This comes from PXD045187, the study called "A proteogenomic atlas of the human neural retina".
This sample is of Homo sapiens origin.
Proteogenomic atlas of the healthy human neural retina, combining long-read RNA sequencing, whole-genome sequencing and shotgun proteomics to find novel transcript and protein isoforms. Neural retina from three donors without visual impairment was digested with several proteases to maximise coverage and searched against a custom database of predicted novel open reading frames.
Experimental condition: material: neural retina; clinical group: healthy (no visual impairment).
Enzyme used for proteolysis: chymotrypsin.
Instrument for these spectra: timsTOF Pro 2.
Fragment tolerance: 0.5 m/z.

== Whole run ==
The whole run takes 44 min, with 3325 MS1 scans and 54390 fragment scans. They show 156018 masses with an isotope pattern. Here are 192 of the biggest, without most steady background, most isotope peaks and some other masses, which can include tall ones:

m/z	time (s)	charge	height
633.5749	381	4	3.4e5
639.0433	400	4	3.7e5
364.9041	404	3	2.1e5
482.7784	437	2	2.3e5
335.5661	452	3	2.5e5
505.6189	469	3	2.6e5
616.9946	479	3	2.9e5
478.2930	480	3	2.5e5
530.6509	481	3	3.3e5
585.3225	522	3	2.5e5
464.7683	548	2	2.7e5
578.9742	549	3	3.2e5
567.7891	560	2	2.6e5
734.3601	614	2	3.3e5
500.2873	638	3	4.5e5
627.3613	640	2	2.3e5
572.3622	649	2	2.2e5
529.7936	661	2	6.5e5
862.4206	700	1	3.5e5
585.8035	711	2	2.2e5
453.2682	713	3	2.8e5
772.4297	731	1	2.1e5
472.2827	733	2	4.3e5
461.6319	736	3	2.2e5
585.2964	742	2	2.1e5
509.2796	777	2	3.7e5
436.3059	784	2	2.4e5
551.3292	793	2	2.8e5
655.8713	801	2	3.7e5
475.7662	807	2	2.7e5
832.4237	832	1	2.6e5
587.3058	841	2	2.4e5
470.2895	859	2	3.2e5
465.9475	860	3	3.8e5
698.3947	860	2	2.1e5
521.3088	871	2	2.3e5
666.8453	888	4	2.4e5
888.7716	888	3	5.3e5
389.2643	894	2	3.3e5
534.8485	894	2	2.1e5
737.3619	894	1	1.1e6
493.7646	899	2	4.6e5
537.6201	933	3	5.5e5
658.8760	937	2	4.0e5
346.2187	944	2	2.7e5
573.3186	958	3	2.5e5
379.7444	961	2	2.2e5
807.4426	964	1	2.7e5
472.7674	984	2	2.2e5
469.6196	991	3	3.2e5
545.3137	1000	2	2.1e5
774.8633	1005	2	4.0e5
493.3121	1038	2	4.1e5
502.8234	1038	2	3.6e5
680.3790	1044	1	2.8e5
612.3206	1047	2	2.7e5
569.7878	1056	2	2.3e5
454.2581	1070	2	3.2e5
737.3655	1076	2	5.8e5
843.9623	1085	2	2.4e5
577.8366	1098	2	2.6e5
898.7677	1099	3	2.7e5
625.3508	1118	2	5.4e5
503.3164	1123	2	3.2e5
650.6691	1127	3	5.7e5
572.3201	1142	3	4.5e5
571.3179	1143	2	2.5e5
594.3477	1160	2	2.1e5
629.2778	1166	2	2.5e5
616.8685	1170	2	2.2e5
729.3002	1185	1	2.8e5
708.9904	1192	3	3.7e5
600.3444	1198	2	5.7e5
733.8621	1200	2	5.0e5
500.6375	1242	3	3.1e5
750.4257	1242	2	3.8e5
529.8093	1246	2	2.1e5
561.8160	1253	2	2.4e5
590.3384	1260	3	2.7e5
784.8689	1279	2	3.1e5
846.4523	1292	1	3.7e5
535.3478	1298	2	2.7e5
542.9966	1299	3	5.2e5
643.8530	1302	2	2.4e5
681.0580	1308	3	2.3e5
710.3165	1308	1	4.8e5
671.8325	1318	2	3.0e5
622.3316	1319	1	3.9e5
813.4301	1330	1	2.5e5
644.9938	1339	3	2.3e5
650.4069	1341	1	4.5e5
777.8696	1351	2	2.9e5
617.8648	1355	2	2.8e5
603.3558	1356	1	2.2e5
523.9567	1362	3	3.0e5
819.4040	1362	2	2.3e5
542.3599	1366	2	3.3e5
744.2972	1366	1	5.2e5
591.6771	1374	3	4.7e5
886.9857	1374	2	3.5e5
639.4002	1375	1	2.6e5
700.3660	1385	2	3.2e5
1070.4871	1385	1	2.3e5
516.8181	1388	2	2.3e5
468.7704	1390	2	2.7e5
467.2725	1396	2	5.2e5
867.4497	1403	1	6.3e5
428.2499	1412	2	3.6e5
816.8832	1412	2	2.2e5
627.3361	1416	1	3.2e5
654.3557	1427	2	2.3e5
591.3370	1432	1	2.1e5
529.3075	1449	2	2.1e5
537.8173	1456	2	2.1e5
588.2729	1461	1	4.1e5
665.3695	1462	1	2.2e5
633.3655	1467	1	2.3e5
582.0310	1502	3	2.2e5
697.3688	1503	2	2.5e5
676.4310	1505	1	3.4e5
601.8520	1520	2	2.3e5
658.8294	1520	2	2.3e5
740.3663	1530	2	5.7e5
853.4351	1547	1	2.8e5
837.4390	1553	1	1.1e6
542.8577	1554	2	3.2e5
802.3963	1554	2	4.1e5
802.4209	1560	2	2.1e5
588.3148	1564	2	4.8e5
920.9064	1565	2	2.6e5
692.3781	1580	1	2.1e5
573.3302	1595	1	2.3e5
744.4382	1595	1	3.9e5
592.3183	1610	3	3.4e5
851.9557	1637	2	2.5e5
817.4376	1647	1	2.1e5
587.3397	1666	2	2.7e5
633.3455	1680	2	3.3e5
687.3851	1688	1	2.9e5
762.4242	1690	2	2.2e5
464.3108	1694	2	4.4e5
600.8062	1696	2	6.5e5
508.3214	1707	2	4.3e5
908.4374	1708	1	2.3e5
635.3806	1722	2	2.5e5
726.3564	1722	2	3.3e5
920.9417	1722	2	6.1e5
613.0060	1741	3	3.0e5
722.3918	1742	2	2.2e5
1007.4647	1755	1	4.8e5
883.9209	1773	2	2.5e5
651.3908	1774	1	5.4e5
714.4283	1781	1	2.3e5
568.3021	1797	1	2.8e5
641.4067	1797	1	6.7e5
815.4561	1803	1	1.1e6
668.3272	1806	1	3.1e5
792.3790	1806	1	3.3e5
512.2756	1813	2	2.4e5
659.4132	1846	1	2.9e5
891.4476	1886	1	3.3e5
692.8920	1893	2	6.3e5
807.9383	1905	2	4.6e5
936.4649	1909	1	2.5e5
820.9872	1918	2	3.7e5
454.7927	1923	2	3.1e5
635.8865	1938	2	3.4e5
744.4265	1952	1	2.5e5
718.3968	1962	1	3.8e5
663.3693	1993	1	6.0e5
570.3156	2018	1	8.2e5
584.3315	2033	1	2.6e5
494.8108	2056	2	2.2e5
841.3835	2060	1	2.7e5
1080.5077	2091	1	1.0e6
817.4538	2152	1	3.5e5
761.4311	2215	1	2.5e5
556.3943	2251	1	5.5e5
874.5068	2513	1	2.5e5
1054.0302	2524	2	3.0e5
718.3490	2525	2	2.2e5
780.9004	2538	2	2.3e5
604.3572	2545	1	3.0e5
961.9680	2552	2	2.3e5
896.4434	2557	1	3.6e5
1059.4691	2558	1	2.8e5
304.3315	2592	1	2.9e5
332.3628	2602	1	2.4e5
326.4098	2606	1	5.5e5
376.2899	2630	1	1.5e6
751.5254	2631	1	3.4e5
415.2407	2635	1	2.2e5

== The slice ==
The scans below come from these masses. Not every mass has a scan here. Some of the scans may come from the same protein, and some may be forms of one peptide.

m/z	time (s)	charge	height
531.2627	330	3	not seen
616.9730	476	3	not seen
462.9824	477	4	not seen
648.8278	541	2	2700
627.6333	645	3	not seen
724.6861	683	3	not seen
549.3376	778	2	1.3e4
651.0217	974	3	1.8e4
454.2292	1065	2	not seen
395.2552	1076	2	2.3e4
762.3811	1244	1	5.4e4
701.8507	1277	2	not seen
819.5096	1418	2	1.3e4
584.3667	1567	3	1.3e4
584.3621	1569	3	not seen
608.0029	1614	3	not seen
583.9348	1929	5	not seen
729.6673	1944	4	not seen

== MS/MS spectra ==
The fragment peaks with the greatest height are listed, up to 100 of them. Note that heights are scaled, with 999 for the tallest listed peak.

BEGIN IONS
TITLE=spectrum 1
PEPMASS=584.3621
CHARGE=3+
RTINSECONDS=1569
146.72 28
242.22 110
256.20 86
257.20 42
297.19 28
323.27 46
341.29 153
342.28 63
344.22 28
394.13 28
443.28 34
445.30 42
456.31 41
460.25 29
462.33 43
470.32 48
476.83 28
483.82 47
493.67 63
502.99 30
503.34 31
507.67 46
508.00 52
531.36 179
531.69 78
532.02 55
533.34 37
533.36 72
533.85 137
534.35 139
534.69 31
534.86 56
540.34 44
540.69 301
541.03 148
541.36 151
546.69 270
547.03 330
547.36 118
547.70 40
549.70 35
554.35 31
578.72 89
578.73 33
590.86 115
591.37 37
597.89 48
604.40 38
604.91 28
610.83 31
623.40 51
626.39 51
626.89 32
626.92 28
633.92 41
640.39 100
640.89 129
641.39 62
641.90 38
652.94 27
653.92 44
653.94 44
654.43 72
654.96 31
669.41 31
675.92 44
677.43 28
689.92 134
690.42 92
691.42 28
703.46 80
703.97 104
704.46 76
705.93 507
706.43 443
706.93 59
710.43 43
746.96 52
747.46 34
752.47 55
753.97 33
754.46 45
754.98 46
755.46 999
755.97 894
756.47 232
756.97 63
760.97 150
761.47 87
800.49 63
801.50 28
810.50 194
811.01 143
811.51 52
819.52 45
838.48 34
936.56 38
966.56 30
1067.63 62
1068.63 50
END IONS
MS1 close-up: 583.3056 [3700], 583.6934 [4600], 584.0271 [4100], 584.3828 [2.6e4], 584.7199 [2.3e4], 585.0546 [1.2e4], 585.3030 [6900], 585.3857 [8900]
Candidates, best first:
  LKVGSAKPGLQKVVDVL, probability 99%
From: Carbonic anhydrase 2 (CA2, P00918)
Interpreted peaks: b2 242.22; b3 341.29; y4 445.30; b11-H2O^2+ 531.36; y10^2+ 534.35; b11^2+ or b16^3+ 540.69; y16^3+ 547.03; prec-H2O^3+ 578.72; y14^2+ 705.93; y15^2+ 755.46; b15^2+ 760.97; y7 800.49; y7 iso1 801.50; b16^2+ or y16-H2O^2+ 810.50; b9 838.48; y10 1067.63; y10 iso1 1068.63

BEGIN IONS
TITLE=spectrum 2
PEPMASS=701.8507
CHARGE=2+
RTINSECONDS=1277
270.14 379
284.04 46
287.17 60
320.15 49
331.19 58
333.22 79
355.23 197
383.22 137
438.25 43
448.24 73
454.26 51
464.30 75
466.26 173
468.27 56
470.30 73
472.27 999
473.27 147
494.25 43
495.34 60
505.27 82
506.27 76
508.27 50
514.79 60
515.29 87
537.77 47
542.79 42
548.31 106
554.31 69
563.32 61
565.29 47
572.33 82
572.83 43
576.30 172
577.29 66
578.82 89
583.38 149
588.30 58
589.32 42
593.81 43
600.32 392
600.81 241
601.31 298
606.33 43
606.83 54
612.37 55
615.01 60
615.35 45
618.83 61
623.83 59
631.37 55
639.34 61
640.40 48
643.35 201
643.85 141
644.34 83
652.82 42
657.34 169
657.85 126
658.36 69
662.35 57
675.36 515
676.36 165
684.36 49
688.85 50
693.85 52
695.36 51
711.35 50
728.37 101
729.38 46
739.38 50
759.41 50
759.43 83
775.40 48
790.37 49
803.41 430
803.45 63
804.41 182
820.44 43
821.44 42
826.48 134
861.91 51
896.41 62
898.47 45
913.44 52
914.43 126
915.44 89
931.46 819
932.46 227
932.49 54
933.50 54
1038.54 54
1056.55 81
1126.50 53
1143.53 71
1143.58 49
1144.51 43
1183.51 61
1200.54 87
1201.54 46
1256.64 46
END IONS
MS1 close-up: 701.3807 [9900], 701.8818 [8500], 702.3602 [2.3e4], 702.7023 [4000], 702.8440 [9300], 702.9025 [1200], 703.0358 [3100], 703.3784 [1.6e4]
Candidates, best first:
  GDFGKAVQQPDGLA, probability 99%
From: Carbonic anhydrase 2 (CA2, P00918)
Interpreted peaks: b3 320.15; y5-H2O 454.26; b9^2+ 466.26; y5 472.27; y5 iso1 473.27; b5 505.27; a6 548.31; b11^2+ 572.33; b6 576.30; b6 iso1 577.29; y6-NH3 583.38; y6 600.32; b12^2+ 600.81; b7-H2O 657.34; b7 675.36; b7 iso1 676.36; y7-NH3 711.35; y7 728.37; y7 iso1 729.38; a8 775.40; b8 803.41; y9 898.47; b9-H2O 913.44; b9-NH3 914.43; b9-NH3 iso1 915.44; b9 931.46; b9 iso1 932.46; b11-NH3 1126.50; b11 1143.53; b12-NH3 1183.51; b12 1200.54; b12 iso1 1201.54

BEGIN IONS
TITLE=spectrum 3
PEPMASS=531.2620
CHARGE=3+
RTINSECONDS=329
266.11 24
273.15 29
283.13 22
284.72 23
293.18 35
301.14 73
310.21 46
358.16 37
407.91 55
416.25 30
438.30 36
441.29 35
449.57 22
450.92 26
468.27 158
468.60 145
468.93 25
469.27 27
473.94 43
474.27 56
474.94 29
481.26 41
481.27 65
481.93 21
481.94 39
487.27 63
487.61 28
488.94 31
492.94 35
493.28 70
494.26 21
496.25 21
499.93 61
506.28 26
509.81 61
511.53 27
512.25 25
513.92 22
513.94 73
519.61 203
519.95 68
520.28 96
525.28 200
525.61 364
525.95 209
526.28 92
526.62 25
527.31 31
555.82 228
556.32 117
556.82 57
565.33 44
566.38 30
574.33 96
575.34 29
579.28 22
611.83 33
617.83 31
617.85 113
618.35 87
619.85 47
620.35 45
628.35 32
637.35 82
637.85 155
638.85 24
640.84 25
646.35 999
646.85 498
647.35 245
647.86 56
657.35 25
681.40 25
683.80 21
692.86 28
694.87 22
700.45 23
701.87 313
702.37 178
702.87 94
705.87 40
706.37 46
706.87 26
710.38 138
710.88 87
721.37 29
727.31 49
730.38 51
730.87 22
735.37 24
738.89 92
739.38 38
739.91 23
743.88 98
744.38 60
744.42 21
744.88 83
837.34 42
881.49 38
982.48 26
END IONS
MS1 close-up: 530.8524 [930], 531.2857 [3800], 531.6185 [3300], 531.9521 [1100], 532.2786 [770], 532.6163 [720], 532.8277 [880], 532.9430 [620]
Candidates, best first:
  DGQGSEHTVDKKKY, probability 99%
From: Carbonic anhydrase 2 (CA2, P00918)
Interpreted peaks: b3 301.14; y2 310.21; b4 358.16; y3 438.30; prec-H2O^3+ 525.61; b6-H2O 556.32; y9^2+ or b6 574.33; y10^2+ 617.85; y11-H2O^2+ 637.35; y11^2+ 646.35; y5 681.40; y12^2+ 710.38; y13^2+ 738.89; y7 881.49

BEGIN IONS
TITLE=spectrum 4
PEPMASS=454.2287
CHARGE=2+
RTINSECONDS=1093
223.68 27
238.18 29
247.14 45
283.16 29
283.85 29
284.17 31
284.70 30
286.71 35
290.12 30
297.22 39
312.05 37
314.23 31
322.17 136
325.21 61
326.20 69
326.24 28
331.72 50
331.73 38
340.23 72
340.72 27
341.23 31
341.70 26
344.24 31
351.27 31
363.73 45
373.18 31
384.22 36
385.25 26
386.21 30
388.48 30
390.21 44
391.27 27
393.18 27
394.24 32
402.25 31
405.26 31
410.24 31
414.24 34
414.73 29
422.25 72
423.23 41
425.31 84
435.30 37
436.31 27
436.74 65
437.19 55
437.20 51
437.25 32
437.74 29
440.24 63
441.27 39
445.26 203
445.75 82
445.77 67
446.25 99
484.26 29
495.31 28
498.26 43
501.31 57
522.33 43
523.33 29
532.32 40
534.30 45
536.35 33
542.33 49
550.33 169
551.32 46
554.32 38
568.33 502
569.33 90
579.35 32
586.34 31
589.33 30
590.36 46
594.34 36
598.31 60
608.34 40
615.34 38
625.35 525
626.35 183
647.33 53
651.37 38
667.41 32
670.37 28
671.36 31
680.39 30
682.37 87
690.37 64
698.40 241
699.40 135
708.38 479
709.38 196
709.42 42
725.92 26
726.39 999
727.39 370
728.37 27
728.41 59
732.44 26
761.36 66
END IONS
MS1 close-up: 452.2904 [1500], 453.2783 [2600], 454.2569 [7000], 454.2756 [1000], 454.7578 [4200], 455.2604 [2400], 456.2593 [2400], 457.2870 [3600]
Candidates, best first:
  KGGPLDGTY, probability 95%
From: Carbonic anhydrase 2 (CA2, P00918)
Interpreted peaks: y2 283.16; b4-H2O or y3-H2O 322.17; a5 425.31; b5-H2O 435.30; y4-H2O 437.19; prec-H2O^2+ 445.26; b6-H2O 550.33; y5 568.33; y5 iso1 569.33; b7-NH3 608.34; b7 625.35; b7 iso1 626.35; y6-H2O 647.33; a8 698.40; b8-H2O 708.38; b8 726.39; b8 iso1 727.39; y8-H2O 761.36

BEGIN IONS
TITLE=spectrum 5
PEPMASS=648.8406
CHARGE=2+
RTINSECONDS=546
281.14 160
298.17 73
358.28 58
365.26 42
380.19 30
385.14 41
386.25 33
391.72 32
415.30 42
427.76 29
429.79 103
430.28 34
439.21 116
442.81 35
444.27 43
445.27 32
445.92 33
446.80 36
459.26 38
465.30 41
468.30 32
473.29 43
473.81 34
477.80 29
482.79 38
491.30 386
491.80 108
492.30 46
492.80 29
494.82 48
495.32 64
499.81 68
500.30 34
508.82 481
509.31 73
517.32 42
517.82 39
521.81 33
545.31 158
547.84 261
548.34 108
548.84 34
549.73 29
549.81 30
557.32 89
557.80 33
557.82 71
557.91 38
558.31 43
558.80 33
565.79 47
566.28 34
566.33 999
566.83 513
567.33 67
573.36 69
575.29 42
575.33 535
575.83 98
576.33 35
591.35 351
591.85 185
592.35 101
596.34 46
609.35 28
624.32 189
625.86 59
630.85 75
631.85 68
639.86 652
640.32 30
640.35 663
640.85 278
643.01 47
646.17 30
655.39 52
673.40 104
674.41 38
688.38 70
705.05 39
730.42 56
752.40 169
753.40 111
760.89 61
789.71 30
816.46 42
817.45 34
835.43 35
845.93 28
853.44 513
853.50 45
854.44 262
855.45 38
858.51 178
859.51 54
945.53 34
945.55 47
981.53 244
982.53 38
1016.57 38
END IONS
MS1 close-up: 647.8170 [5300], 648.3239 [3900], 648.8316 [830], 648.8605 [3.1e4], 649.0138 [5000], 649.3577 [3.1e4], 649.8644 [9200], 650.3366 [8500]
Candidates, best first:
  DSIKTKGKSADF, probability 99%
From: Carbonic anhydrase 2 (CA2, P00918)
Interpreted peaks: y2 281.14; b3-H2O 298.17; b8^2+ 429.79; y4 439.21; b4 444.27; y9^2+ 491.30; b10^2+ 508.82; a5 517.32; b5 545.31; y10^2+ 547.84; b11^2+ 566.33; y5 567.33; y11^2+ 591.35; y6 624.32; prec-H2O^2+ 639.86; b6-H2O 655.39; b6 673.40; b6 iso1 674.41; b7 730.42; y7 752.40; y8-H2O 835.43; y8 853.44; b8 858.51; b8 iso1 859.51; b9 945.55; y9 981.53; y9 iso1 982.53; b10 1016.57

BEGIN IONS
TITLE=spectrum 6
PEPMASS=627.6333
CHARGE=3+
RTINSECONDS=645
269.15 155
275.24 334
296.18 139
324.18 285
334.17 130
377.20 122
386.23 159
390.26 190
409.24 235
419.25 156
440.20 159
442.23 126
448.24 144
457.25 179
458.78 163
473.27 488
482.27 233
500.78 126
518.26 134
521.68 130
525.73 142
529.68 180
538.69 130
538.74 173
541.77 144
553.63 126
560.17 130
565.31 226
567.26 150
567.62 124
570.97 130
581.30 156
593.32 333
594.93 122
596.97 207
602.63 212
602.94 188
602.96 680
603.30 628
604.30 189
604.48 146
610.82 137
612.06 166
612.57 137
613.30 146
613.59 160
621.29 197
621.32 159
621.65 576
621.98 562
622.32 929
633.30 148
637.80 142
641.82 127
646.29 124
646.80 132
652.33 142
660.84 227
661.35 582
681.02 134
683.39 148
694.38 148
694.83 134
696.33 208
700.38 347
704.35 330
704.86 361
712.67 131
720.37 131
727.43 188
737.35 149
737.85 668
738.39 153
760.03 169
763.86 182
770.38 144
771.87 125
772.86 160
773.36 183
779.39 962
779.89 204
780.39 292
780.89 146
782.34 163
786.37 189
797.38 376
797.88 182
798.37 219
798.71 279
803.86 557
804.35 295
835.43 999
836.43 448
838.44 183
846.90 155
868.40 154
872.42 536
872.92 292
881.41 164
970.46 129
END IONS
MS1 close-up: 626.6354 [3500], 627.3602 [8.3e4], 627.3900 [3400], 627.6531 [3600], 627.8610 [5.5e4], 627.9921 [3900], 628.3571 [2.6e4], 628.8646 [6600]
Candidates, best first:
  HWGSLDGQGSEHTVDKK, probability 99%
From: Carbonic anhydrase 2 (CA2, P00918)
Interpreted peaks: y2 275.24; b2 324.18; y3 390.26; y9^2+ 500.78; b5 581.30; y11^2+ 593.32; prec-H2O^3+ 621.65; b12^2+ 646.29; b6 696.33; y6 727.43; y15^2+ 779.39; b15^2+ 803.86; y16^2+ 872.42; b8 881.41

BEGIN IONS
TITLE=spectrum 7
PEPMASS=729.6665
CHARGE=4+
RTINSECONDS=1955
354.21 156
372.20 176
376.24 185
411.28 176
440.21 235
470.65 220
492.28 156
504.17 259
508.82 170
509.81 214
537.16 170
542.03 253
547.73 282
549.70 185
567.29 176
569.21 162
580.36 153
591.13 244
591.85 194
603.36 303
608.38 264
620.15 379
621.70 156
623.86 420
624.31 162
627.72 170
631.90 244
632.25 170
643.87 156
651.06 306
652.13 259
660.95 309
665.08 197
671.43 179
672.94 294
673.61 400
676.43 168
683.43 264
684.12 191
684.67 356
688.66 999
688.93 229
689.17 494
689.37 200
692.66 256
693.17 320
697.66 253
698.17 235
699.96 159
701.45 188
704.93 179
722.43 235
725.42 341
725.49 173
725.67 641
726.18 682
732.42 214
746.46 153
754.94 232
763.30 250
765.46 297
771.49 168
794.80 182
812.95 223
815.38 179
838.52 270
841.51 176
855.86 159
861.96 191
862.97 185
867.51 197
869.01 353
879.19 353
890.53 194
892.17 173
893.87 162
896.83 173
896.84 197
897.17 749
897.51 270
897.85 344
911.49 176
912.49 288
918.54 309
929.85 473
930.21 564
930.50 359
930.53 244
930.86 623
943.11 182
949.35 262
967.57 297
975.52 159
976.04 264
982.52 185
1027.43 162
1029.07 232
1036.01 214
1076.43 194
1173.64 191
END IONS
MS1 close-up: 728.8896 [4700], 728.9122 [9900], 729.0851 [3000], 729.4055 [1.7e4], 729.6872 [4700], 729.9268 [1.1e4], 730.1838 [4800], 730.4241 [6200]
Candidates, best first:
  KVGSAKPGLQKVVDVLDSIKTKGKSADF, probability 99%
From: Carbonic anhydrase 2 (CA2, P00918)
Interpreted peaks: b4 372.20; y5 567.29; y6 624.31; y18^3+ 651.06; b20^3+ 688.66; y14^2+ 754.94; b9 838.52; y16^2+ 861.96; b26^3+ 879.19; y26^3+ 897.17; y17^2+ or b18^2+ 911.49; y27^3+ 930.21; y18^2+ 975.52

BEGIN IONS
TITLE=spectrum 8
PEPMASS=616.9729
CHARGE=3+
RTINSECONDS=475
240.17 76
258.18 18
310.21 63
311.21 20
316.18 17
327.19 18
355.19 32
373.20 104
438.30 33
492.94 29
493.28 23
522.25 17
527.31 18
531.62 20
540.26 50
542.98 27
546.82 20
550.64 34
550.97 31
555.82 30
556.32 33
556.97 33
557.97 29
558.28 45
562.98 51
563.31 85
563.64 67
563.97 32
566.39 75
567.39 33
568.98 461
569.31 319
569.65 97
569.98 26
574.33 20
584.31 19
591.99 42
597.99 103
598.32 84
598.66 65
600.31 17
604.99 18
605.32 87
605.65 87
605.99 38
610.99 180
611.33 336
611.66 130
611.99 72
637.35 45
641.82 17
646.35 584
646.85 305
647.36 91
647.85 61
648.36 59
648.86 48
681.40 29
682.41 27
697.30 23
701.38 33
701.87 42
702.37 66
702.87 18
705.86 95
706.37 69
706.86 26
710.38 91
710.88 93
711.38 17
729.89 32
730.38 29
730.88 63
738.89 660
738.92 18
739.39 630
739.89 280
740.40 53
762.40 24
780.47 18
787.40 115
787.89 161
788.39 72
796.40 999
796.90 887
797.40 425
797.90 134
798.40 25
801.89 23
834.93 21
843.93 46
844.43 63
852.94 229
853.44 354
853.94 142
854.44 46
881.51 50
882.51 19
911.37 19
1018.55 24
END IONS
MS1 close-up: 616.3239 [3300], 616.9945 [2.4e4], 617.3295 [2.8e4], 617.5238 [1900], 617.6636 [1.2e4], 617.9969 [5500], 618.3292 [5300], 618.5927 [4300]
Against scan 3, this peptide measures about 257.13 Da heavier. Recurring here: that scan's y2, y3, y5, y7, y11^2+, y12^2+ and y13^2+. Moved by the same mass: that scan's b3 to 558.28 (b6 here).
Candidates, best first:
  GSLDGQGSEHTVDKKKY, probability 99%
From: Carbonic anhydrase 2 (CA2, P00918)
Interpreted peaks: b3-H2O 240.17; y2 310.21; b4-H2O 355.19; b4 373.20; y3 438.30; b6-H2O 540.26; b6 558.28; y4 566.39; y4 iso1 567.39; y15^3+ 568.98; y9^2+ 574.33; b7-NH3 or y16^3+ 598.32; prec-H2O^3+ 611.33; y11^2+ 646.35; y5 681.40; b8 702.37; y12^2+ 710.38; y13^2+ 738.89; y14-H2O^2+ 787.40; y14^2+ 796.40; y15^2+ 852.94; y7 881.51; y7 iso1 882.51; y8 1018.55

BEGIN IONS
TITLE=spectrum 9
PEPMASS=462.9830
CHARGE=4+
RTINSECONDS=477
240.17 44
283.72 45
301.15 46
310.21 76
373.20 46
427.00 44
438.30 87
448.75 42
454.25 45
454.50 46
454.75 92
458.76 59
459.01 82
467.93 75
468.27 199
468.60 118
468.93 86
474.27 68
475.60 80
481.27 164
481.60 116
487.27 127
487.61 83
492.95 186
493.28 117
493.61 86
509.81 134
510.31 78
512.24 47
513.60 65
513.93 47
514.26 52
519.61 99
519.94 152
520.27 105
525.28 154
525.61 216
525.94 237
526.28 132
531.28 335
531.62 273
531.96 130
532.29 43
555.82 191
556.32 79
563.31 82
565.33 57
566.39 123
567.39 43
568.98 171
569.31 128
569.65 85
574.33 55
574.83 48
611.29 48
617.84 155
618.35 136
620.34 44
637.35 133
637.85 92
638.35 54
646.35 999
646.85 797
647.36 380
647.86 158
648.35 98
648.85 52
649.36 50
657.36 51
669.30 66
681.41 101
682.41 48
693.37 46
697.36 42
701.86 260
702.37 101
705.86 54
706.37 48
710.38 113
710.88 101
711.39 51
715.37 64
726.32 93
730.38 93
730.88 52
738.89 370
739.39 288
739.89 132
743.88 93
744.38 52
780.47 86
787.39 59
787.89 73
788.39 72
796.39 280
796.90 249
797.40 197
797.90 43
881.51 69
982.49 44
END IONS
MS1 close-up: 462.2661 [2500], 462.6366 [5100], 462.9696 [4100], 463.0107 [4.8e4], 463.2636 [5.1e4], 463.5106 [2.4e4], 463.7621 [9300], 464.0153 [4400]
Same neutral mass as scan 8, at another charge and at about the same time. Recurring here: scan 8's y4, y5, y7, y9^2+, y11^2+, y12^2+, y13^2+ and y14^2+.
Candidates, best first:
  GSLDGQGSEHTVDKKKY, probability 99%
From: Carbonic anhydrase 2 (CA2, P00918)
Interpreted peaks: b3-H2O 240.17; y2 310.21; b4 373.20; y3 438.30; y8^2+ 509.81; y14^3+ 531.28; y4 566.39; y4 iso1 567.39; y9^2+ 574.33; y10^2+ 617.84; y11^2+ 646.35; y5 681.41; y5 iso1 682.41; b8 702.37; b14^2+ 706.37; y12^2+ 710.38; y13^2+ 738.89; y6 780.47; y14^2+ 796.39; y7 881.51

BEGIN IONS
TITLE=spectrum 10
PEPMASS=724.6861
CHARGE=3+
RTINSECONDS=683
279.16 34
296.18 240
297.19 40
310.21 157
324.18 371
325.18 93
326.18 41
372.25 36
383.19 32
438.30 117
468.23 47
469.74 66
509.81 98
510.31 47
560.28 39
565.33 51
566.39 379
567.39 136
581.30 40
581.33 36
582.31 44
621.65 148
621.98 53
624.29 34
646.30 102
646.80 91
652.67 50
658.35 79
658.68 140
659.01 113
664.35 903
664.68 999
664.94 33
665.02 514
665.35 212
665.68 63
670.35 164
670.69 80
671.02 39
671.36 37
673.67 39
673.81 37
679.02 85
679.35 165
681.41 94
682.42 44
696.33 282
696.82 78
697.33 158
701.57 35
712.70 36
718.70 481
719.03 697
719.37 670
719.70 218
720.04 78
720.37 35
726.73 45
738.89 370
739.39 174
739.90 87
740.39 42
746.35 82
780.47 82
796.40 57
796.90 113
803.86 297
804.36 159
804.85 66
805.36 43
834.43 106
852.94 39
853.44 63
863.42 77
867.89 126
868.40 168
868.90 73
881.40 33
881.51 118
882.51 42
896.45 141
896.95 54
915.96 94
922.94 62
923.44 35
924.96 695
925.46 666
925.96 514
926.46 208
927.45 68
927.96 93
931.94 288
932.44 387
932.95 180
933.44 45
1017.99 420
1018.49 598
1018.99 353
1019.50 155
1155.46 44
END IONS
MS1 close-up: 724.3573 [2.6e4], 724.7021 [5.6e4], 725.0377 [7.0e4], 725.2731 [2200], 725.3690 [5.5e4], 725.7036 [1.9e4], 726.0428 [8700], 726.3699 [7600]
Compared with scan 6, the neutral mass is about 291.16 Da heavier. Recurring here: that scan's b2, b5, b6, b8 and b15^2+. Moved by the same mass, divided by the ion's charge: that scan's y2 to 566.39 (y4 here), y3 to 681.41 (y5 here), y6 to 1018.49 (y8 here), y11^2+ to 738.89 (y13^2+ here), y15^2+ to 924.96 (y17^2+ here).
Candidates, best first:
  HWGSLDGQGSEHTVDKKKY, probability 99%
From: Carbonic anhydrase 2 (CA2, P00918)
Interpreted peaks: a2 296.18; y2 310.21; b2 324.18; y3 438.30; b4 468.23; b9^2+ 469.74; y8^2+ 509.81; y4 566.39; y4 iso1 567.39; b5 581.30; b12^2+ or y11^2+ 646.30; b18^3+ 664.68; y5 681.41; y5 iso1 682.42; b6 696.33; b13^2+ 696.82; prec-H2O^3+ 719.03; y13^2+ 738.89; b14^2+ 746.35; y6 780.47; y14^2+ 796.40; b15^2+ 803.86; y15^2+ 852.94; b8-H2O 863.42; b16^2+ 867.89; b8 881.40; y7 881.51; y7 iso1 882.51; y16^2+ 896.45; y17-H2O^2+ 915.96; y17^2+ 924.96; b17^2+ 931.94; y18^2+ 1017.99; y8 1018.49

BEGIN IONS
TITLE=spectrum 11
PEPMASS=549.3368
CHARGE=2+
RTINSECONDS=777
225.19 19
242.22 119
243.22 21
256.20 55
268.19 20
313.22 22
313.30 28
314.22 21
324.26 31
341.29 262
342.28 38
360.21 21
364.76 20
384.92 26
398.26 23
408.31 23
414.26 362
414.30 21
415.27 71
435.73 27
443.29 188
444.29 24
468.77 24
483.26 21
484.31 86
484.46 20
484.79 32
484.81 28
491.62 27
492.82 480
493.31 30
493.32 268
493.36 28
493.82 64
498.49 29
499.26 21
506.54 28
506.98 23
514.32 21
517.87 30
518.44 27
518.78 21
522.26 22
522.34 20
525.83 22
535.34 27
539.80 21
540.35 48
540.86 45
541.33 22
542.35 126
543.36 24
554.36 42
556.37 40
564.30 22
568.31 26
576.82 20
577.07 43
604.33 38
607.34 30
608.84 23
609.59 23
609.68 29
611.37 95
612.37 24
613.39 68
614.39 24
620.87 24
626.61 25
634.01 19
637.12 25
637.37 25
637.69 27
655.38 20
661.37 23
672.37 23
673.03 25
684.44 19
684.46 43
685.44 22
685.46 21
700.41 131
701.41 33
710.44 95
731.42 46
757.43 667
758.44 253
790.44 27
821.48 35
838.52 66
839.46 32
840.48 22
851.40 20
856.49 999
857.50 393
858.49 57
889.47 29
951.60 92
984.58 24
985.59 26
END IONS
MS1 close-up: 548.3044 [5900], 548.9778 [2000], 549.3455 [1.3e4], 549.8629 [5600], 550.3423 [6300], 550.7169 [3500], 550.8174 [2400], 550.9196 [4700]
Compared with scan 1, this peptide measures about 653.41 Da lighter. Shared peaks include scan 1's b2 and b3. Moved by the same mass: that scan's y10 to 414.26 (y4 here).
Candidates, best first:
  LKVGSAKPGLQ, probability 99%
From: Carbonic anhydrase 2 (CA2, P00918)
Interpreted peaks: b2-NH3 225.19; b2 242.22; a3 313.30; b3-NH3 324.26; b3 341.29; b4 398.26; y4 414.26; y10^2+ 492.82; y5 542.35; y5 iso1 543.36; b6 556.37; y6 613.39; y6 iso1 614.39; b7 684.46; b7 iso1 685.44; y7 700.41; y7 iso1 701.41; y8 757.43; y8 iso1 758.44; b9-NH3 821.48; y9 856.49; y9 iso1 857.50; b10 951.60; y10 984.58

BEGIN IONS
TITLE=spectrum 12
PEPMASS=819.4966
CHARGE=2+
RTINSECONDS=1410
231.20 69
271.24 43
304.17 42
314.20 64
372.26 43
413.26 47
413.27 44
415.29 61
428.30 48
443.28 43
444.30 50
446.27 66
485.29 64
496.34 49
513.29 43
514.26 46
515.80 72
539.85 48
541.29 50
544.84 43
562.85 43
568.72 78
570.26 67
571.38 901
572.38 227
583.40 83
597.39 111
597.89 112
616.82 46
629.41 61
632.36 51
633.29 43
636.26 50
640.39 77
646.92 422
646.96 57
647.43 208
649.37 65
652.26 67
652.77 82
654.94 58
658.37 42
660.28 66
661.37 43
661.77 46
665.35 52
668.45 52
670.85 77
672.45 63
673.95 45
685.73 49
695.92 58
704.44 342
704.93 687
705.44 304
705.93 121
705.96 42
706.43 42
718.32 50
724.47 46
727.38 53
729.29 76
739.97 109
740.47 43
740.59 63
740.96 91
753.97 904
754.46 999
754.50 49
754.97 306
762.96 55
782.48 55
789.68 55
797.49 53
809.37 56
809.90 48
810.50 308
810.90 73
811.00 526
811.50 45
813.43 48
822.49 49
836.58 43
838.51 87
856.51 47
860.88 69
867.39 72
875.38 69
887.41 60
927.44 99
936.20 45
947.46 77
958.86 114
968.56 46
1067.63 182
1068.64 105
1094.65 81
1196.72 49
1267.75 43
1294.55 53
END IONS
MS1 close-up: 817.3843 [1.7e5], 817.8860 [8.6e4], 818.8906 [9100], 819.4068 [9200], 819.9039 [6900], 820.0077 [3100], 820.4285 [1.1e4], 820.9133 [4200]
Candidates, best first:
  KVGSAKPGLQKVVDVL, probability 99%
From: Carbonic anhydrase 2 (CA2, P00918)
Interpreted peaks: y2 231.20; b4 372.26; a5 415.29; b5 443.28; b6 571.38; b6 iso1 572.38; b12^2+ 597.39; a7 640.39; b13^2+ 646.92; b7 668.45; y6 672.45; b14^2+ 704.44; b15^2+ 753.97; y7-H2O 782.48; prec-H2O^2+ 810.50; b9 838.51; y10 1067.63; y10 iso1 1068.64; b11 1094.65

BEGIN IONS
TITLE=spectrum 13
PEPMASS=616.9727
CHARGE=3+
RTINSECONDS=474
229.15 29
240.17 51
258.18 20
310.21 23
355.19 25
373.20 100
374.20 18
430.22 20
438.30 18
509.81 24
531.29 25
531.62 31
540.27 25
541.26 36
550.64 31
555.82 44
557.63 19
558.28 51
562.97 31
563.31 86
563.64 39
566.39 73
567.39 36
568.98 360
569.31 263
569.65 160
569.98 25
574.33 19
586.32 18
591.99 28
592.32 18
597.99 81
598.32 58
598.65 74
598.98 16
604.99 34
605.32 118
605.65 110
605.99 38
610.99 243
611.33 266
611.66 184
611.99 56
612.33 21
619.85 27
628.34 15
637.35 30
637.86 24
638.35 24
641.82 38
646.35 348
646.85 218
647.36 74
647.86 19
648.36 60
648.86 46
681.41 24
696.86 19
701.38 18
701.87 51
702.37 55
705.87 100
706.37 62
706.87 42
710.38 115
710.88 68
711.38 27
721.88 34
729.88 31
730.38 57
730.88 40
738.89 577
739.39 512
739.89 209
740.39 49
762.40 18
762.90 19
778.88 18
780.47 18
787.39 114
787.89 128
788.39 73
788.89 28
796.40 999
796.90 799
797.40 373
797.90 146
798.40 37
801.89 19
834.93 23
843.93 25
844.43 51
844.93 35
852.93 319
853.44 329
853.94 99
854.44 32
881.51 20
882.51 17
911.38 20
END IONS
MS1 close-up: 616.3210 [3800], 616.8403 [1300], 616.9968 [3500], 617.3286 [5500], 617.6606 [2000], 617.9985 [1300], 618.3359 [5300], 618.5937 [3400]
The same precursor as scan 8 and at about the same time. Recurring here: scan 8's y4, y5, y11^2+, y12^2+, y13^2+, y14^2+, y15^2+ and y15^3+.
Candidates, best first:
  GSLDGQGSEHTVDKKKY, probability 99%
From: Carbonic anhydrase 2 (CA2, P00918)
Interpreted peaks: b3 258.18; y2 310.21; b4 373.20; b4 iso1 374.20; b5 430.22; b6 558.28; y4 566.39; y4 iso1 567.39; y15^3+ 568.98; prec-H2O^3+ 611.33; y11^2+ 646.35; y5 681.41; b8 702.37; y12^2+ 710.38; y13^2+ 738.89; y14-H2O^2+ 787.39; y14^2+ 796.40; y15^2+ 852.93

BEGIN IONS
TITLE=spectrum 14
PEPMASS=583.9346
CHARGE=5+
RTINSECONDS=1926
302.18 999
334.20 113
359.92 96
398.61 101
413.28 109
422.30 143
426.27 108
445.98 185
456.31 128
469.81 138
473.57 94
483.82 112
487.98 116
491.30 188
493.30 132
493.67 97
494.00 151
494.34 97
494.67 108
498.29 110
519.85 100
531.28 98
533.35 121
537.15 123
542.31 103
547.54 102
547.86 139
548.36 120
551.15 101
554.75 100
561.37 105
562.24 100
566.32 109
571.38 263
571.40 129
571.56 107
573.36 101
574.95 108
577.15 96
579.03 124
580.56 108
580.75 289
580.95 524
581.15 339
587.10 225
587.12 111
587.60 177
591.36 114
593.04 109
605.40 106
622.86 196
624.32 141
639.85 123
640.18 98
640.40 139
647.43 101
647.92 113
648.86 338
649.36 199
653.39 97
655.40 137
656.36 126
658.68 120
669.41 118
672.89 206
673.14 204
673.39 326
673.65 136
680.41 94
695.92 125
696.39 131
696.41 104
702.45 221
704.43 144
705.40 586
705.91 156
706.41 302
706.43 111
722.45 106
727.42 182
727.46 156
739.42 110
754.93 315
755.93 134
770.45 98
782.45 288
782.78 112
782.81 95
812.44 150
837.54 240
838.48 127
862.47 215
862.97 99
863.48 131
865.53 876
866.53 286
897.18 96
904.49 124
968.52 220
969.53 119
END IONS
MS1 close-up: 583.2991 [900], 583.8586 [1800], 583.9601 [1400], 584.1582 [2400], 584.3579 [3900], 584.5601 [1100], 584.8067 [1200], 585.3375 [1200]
Candidates, best first:
  KVGSAKPGLQKVVDVLDSIKTKGKSADF, probability 99%
From: Carbonic anhydrase 2 (CA2, P00918)
Interpreted peaks: b6 571.38; y6 624.32; y12^2+ 648.86; b14^2+ 704.43; y13^2+ 705.40; y14^2+ 754.93; y15^2+ 812.44

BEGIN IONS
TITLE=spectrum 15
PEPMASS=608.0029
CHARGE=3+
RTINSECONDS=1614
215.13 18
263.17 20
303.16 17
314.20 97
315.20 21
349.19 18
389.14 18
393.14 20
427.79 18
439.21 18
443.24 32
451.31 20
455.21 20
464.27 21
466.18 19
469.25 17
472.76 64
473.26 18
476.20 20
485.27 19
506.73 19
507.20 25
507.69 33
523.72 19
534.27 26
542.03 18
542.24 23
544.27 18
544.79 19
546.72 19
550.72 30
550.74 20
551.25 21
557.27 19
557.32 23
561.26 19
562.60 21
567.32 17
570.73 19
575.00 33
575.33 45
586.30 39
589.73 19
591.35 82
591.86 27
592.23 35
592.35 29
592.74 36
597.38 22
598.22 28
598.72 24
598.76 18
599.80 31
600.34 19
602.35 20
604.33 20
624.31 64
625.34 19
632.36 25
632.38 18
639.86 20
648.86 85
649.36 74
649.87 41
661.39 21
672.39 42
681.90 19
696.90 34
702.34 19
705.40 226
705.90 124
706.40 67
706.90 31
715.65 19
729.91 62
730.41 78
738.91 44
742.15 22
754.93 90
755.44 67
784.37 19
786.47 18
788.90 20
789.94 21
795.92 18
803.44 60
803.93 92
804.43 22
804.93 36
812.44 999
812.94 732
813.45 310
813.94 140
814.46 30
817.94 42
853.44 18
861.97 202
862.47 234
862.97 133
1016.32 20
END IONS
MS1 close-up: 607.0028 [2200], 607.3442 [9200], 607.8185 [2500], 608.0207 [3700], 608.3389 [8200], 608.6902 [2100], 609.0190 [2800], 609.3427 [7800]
Compared with scan 14, the neutral mass is about 1093.65 Da lighter. Shared peaks include that scan's y6, y12^2+, y13^2+, y14^2+ and y15^2+.
Candidates, best first:
  VVDVLDSIKTKGKSADF, probability 99%
From: Carbonic anhydrase 2 (CA2, P00918)
Interpreted peaks: b3 314.20; y6 624.31; y6 iso1 625.34; y12^2+ 648.86; y13^2+ 705.40; y14^2+ 754.93; y15^2+ 812.44; y16^2+ 861.97

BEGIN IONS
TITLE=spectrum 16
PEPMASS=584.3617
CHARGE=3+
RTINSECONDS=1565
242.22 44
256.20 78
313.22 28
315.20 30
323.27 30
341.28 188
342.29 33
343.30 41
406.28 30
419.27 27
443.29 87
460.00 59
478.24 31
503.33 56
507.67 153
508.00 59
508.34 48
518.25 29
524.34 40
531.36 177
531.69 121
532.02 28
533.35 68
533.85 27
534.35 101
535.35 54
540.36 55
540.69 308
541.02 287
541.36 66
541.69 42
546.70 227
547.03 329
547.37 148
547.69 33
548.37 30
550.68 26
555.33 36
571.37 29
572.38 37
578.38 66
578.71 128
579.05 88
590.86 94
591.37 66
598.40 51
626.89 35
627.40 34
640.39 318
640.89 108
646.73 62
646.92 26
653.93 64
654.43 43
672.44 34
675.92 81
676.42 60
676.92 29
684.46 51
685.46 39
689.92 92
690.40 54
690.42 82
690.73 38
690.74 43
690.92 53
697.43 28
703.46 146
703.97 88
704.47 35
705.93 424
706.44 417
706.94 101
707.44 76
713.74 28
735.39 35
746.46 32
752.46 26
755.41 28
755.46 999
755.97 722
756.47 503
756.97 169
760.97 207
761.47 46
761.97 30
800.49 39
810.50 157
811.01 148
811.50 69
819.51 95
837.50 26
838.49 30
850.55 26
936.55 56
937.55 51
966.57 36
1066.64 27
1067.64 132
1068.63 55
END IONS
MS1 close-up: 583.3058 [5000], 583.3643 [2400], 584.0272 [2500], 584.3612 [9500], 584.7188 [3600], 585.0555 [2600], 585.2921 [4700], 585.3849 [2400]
The same precursor as scan 1 and at about the same time. Shared peaks include scan 1's b9, b15^2+, y7, y10, y10^2+, y14^2+, y15^2+ and y16^3+.
Candidates, best first:
  LKVGSAKPGLQKVVDVL, probability 99%
From: Carbonic anhydrase 2 (CA2, P00918)
Interpreted peaks: b2 242.22; a3 313.22; b3 341.28; b15^3+ 507.67; b11-H2O^2+ 531.36; y10^2+ 534.35; b11^2+ or b16^3+ 540.69; y16^3+ 547.03; prec-H2O^3+ 578.71; y6 672.44; b7 684.46; b14^2+ 703.46; y14^2+ 705.93; y15^2+ 755.46; b15^2+ 760.97; y7 800.49; b16^2+ or y16-H2O^2+ 810.50; y16^2+ 819.51; b9 838.49; y10 1067.64; y10 iso1 1068.63

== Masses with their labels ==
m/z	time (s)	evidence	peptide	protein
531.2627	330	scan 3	DGQGSEHTVDKKKY	CA2
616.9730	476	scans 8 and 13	GSLDGQGSEHTVDKKKY	CA2
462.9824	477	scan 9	GSLDGQGSEHTVDKKKY	CA2
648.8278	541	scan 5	DSIKTKGKSADF	CA2
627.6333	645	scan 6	HWGSLDGQGSEHTVDKK	CA2
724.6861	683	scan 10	HWGSLDGQGSEHTVDKKKY	CA2
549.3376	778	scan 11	LKVGSAKPGLQ	CA2
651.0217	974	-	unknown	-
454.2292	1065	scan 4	KGGPLDGTY	CA2
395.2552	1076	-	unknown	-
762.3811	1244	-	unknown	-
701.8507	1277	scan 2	GDFGKAVQQPDGLA	CA2
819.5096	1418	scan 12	KVGSAKPGLQKVVDVL	CA2
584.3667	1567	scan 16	LKVGSAKPGLQKVVDVL	CA2
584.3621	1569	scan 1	LKVGSAKPGLQKVVDVL	CA2
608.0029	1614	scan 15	VVDVLDSIKTKGKSADF	CA2
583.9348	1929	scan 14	KVGSAKPGLQKVVDVLDSIKTKGKSADF	CA2
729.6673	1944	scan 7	KVGSAKPGLQKVVDVLDSIKTKGKSADF	CA2

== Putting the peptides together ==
- Scans 1, 2, 3, 4, 5, 6, 7, 8, 9, 10, 11, 12, 13, 14, 15 and 16: 12 peptides of Carbonic anhydrase 2 (CA2, P00918). These scans cover residues 80-88, 96-114, 128-141 and 147-175 of its 260 residues.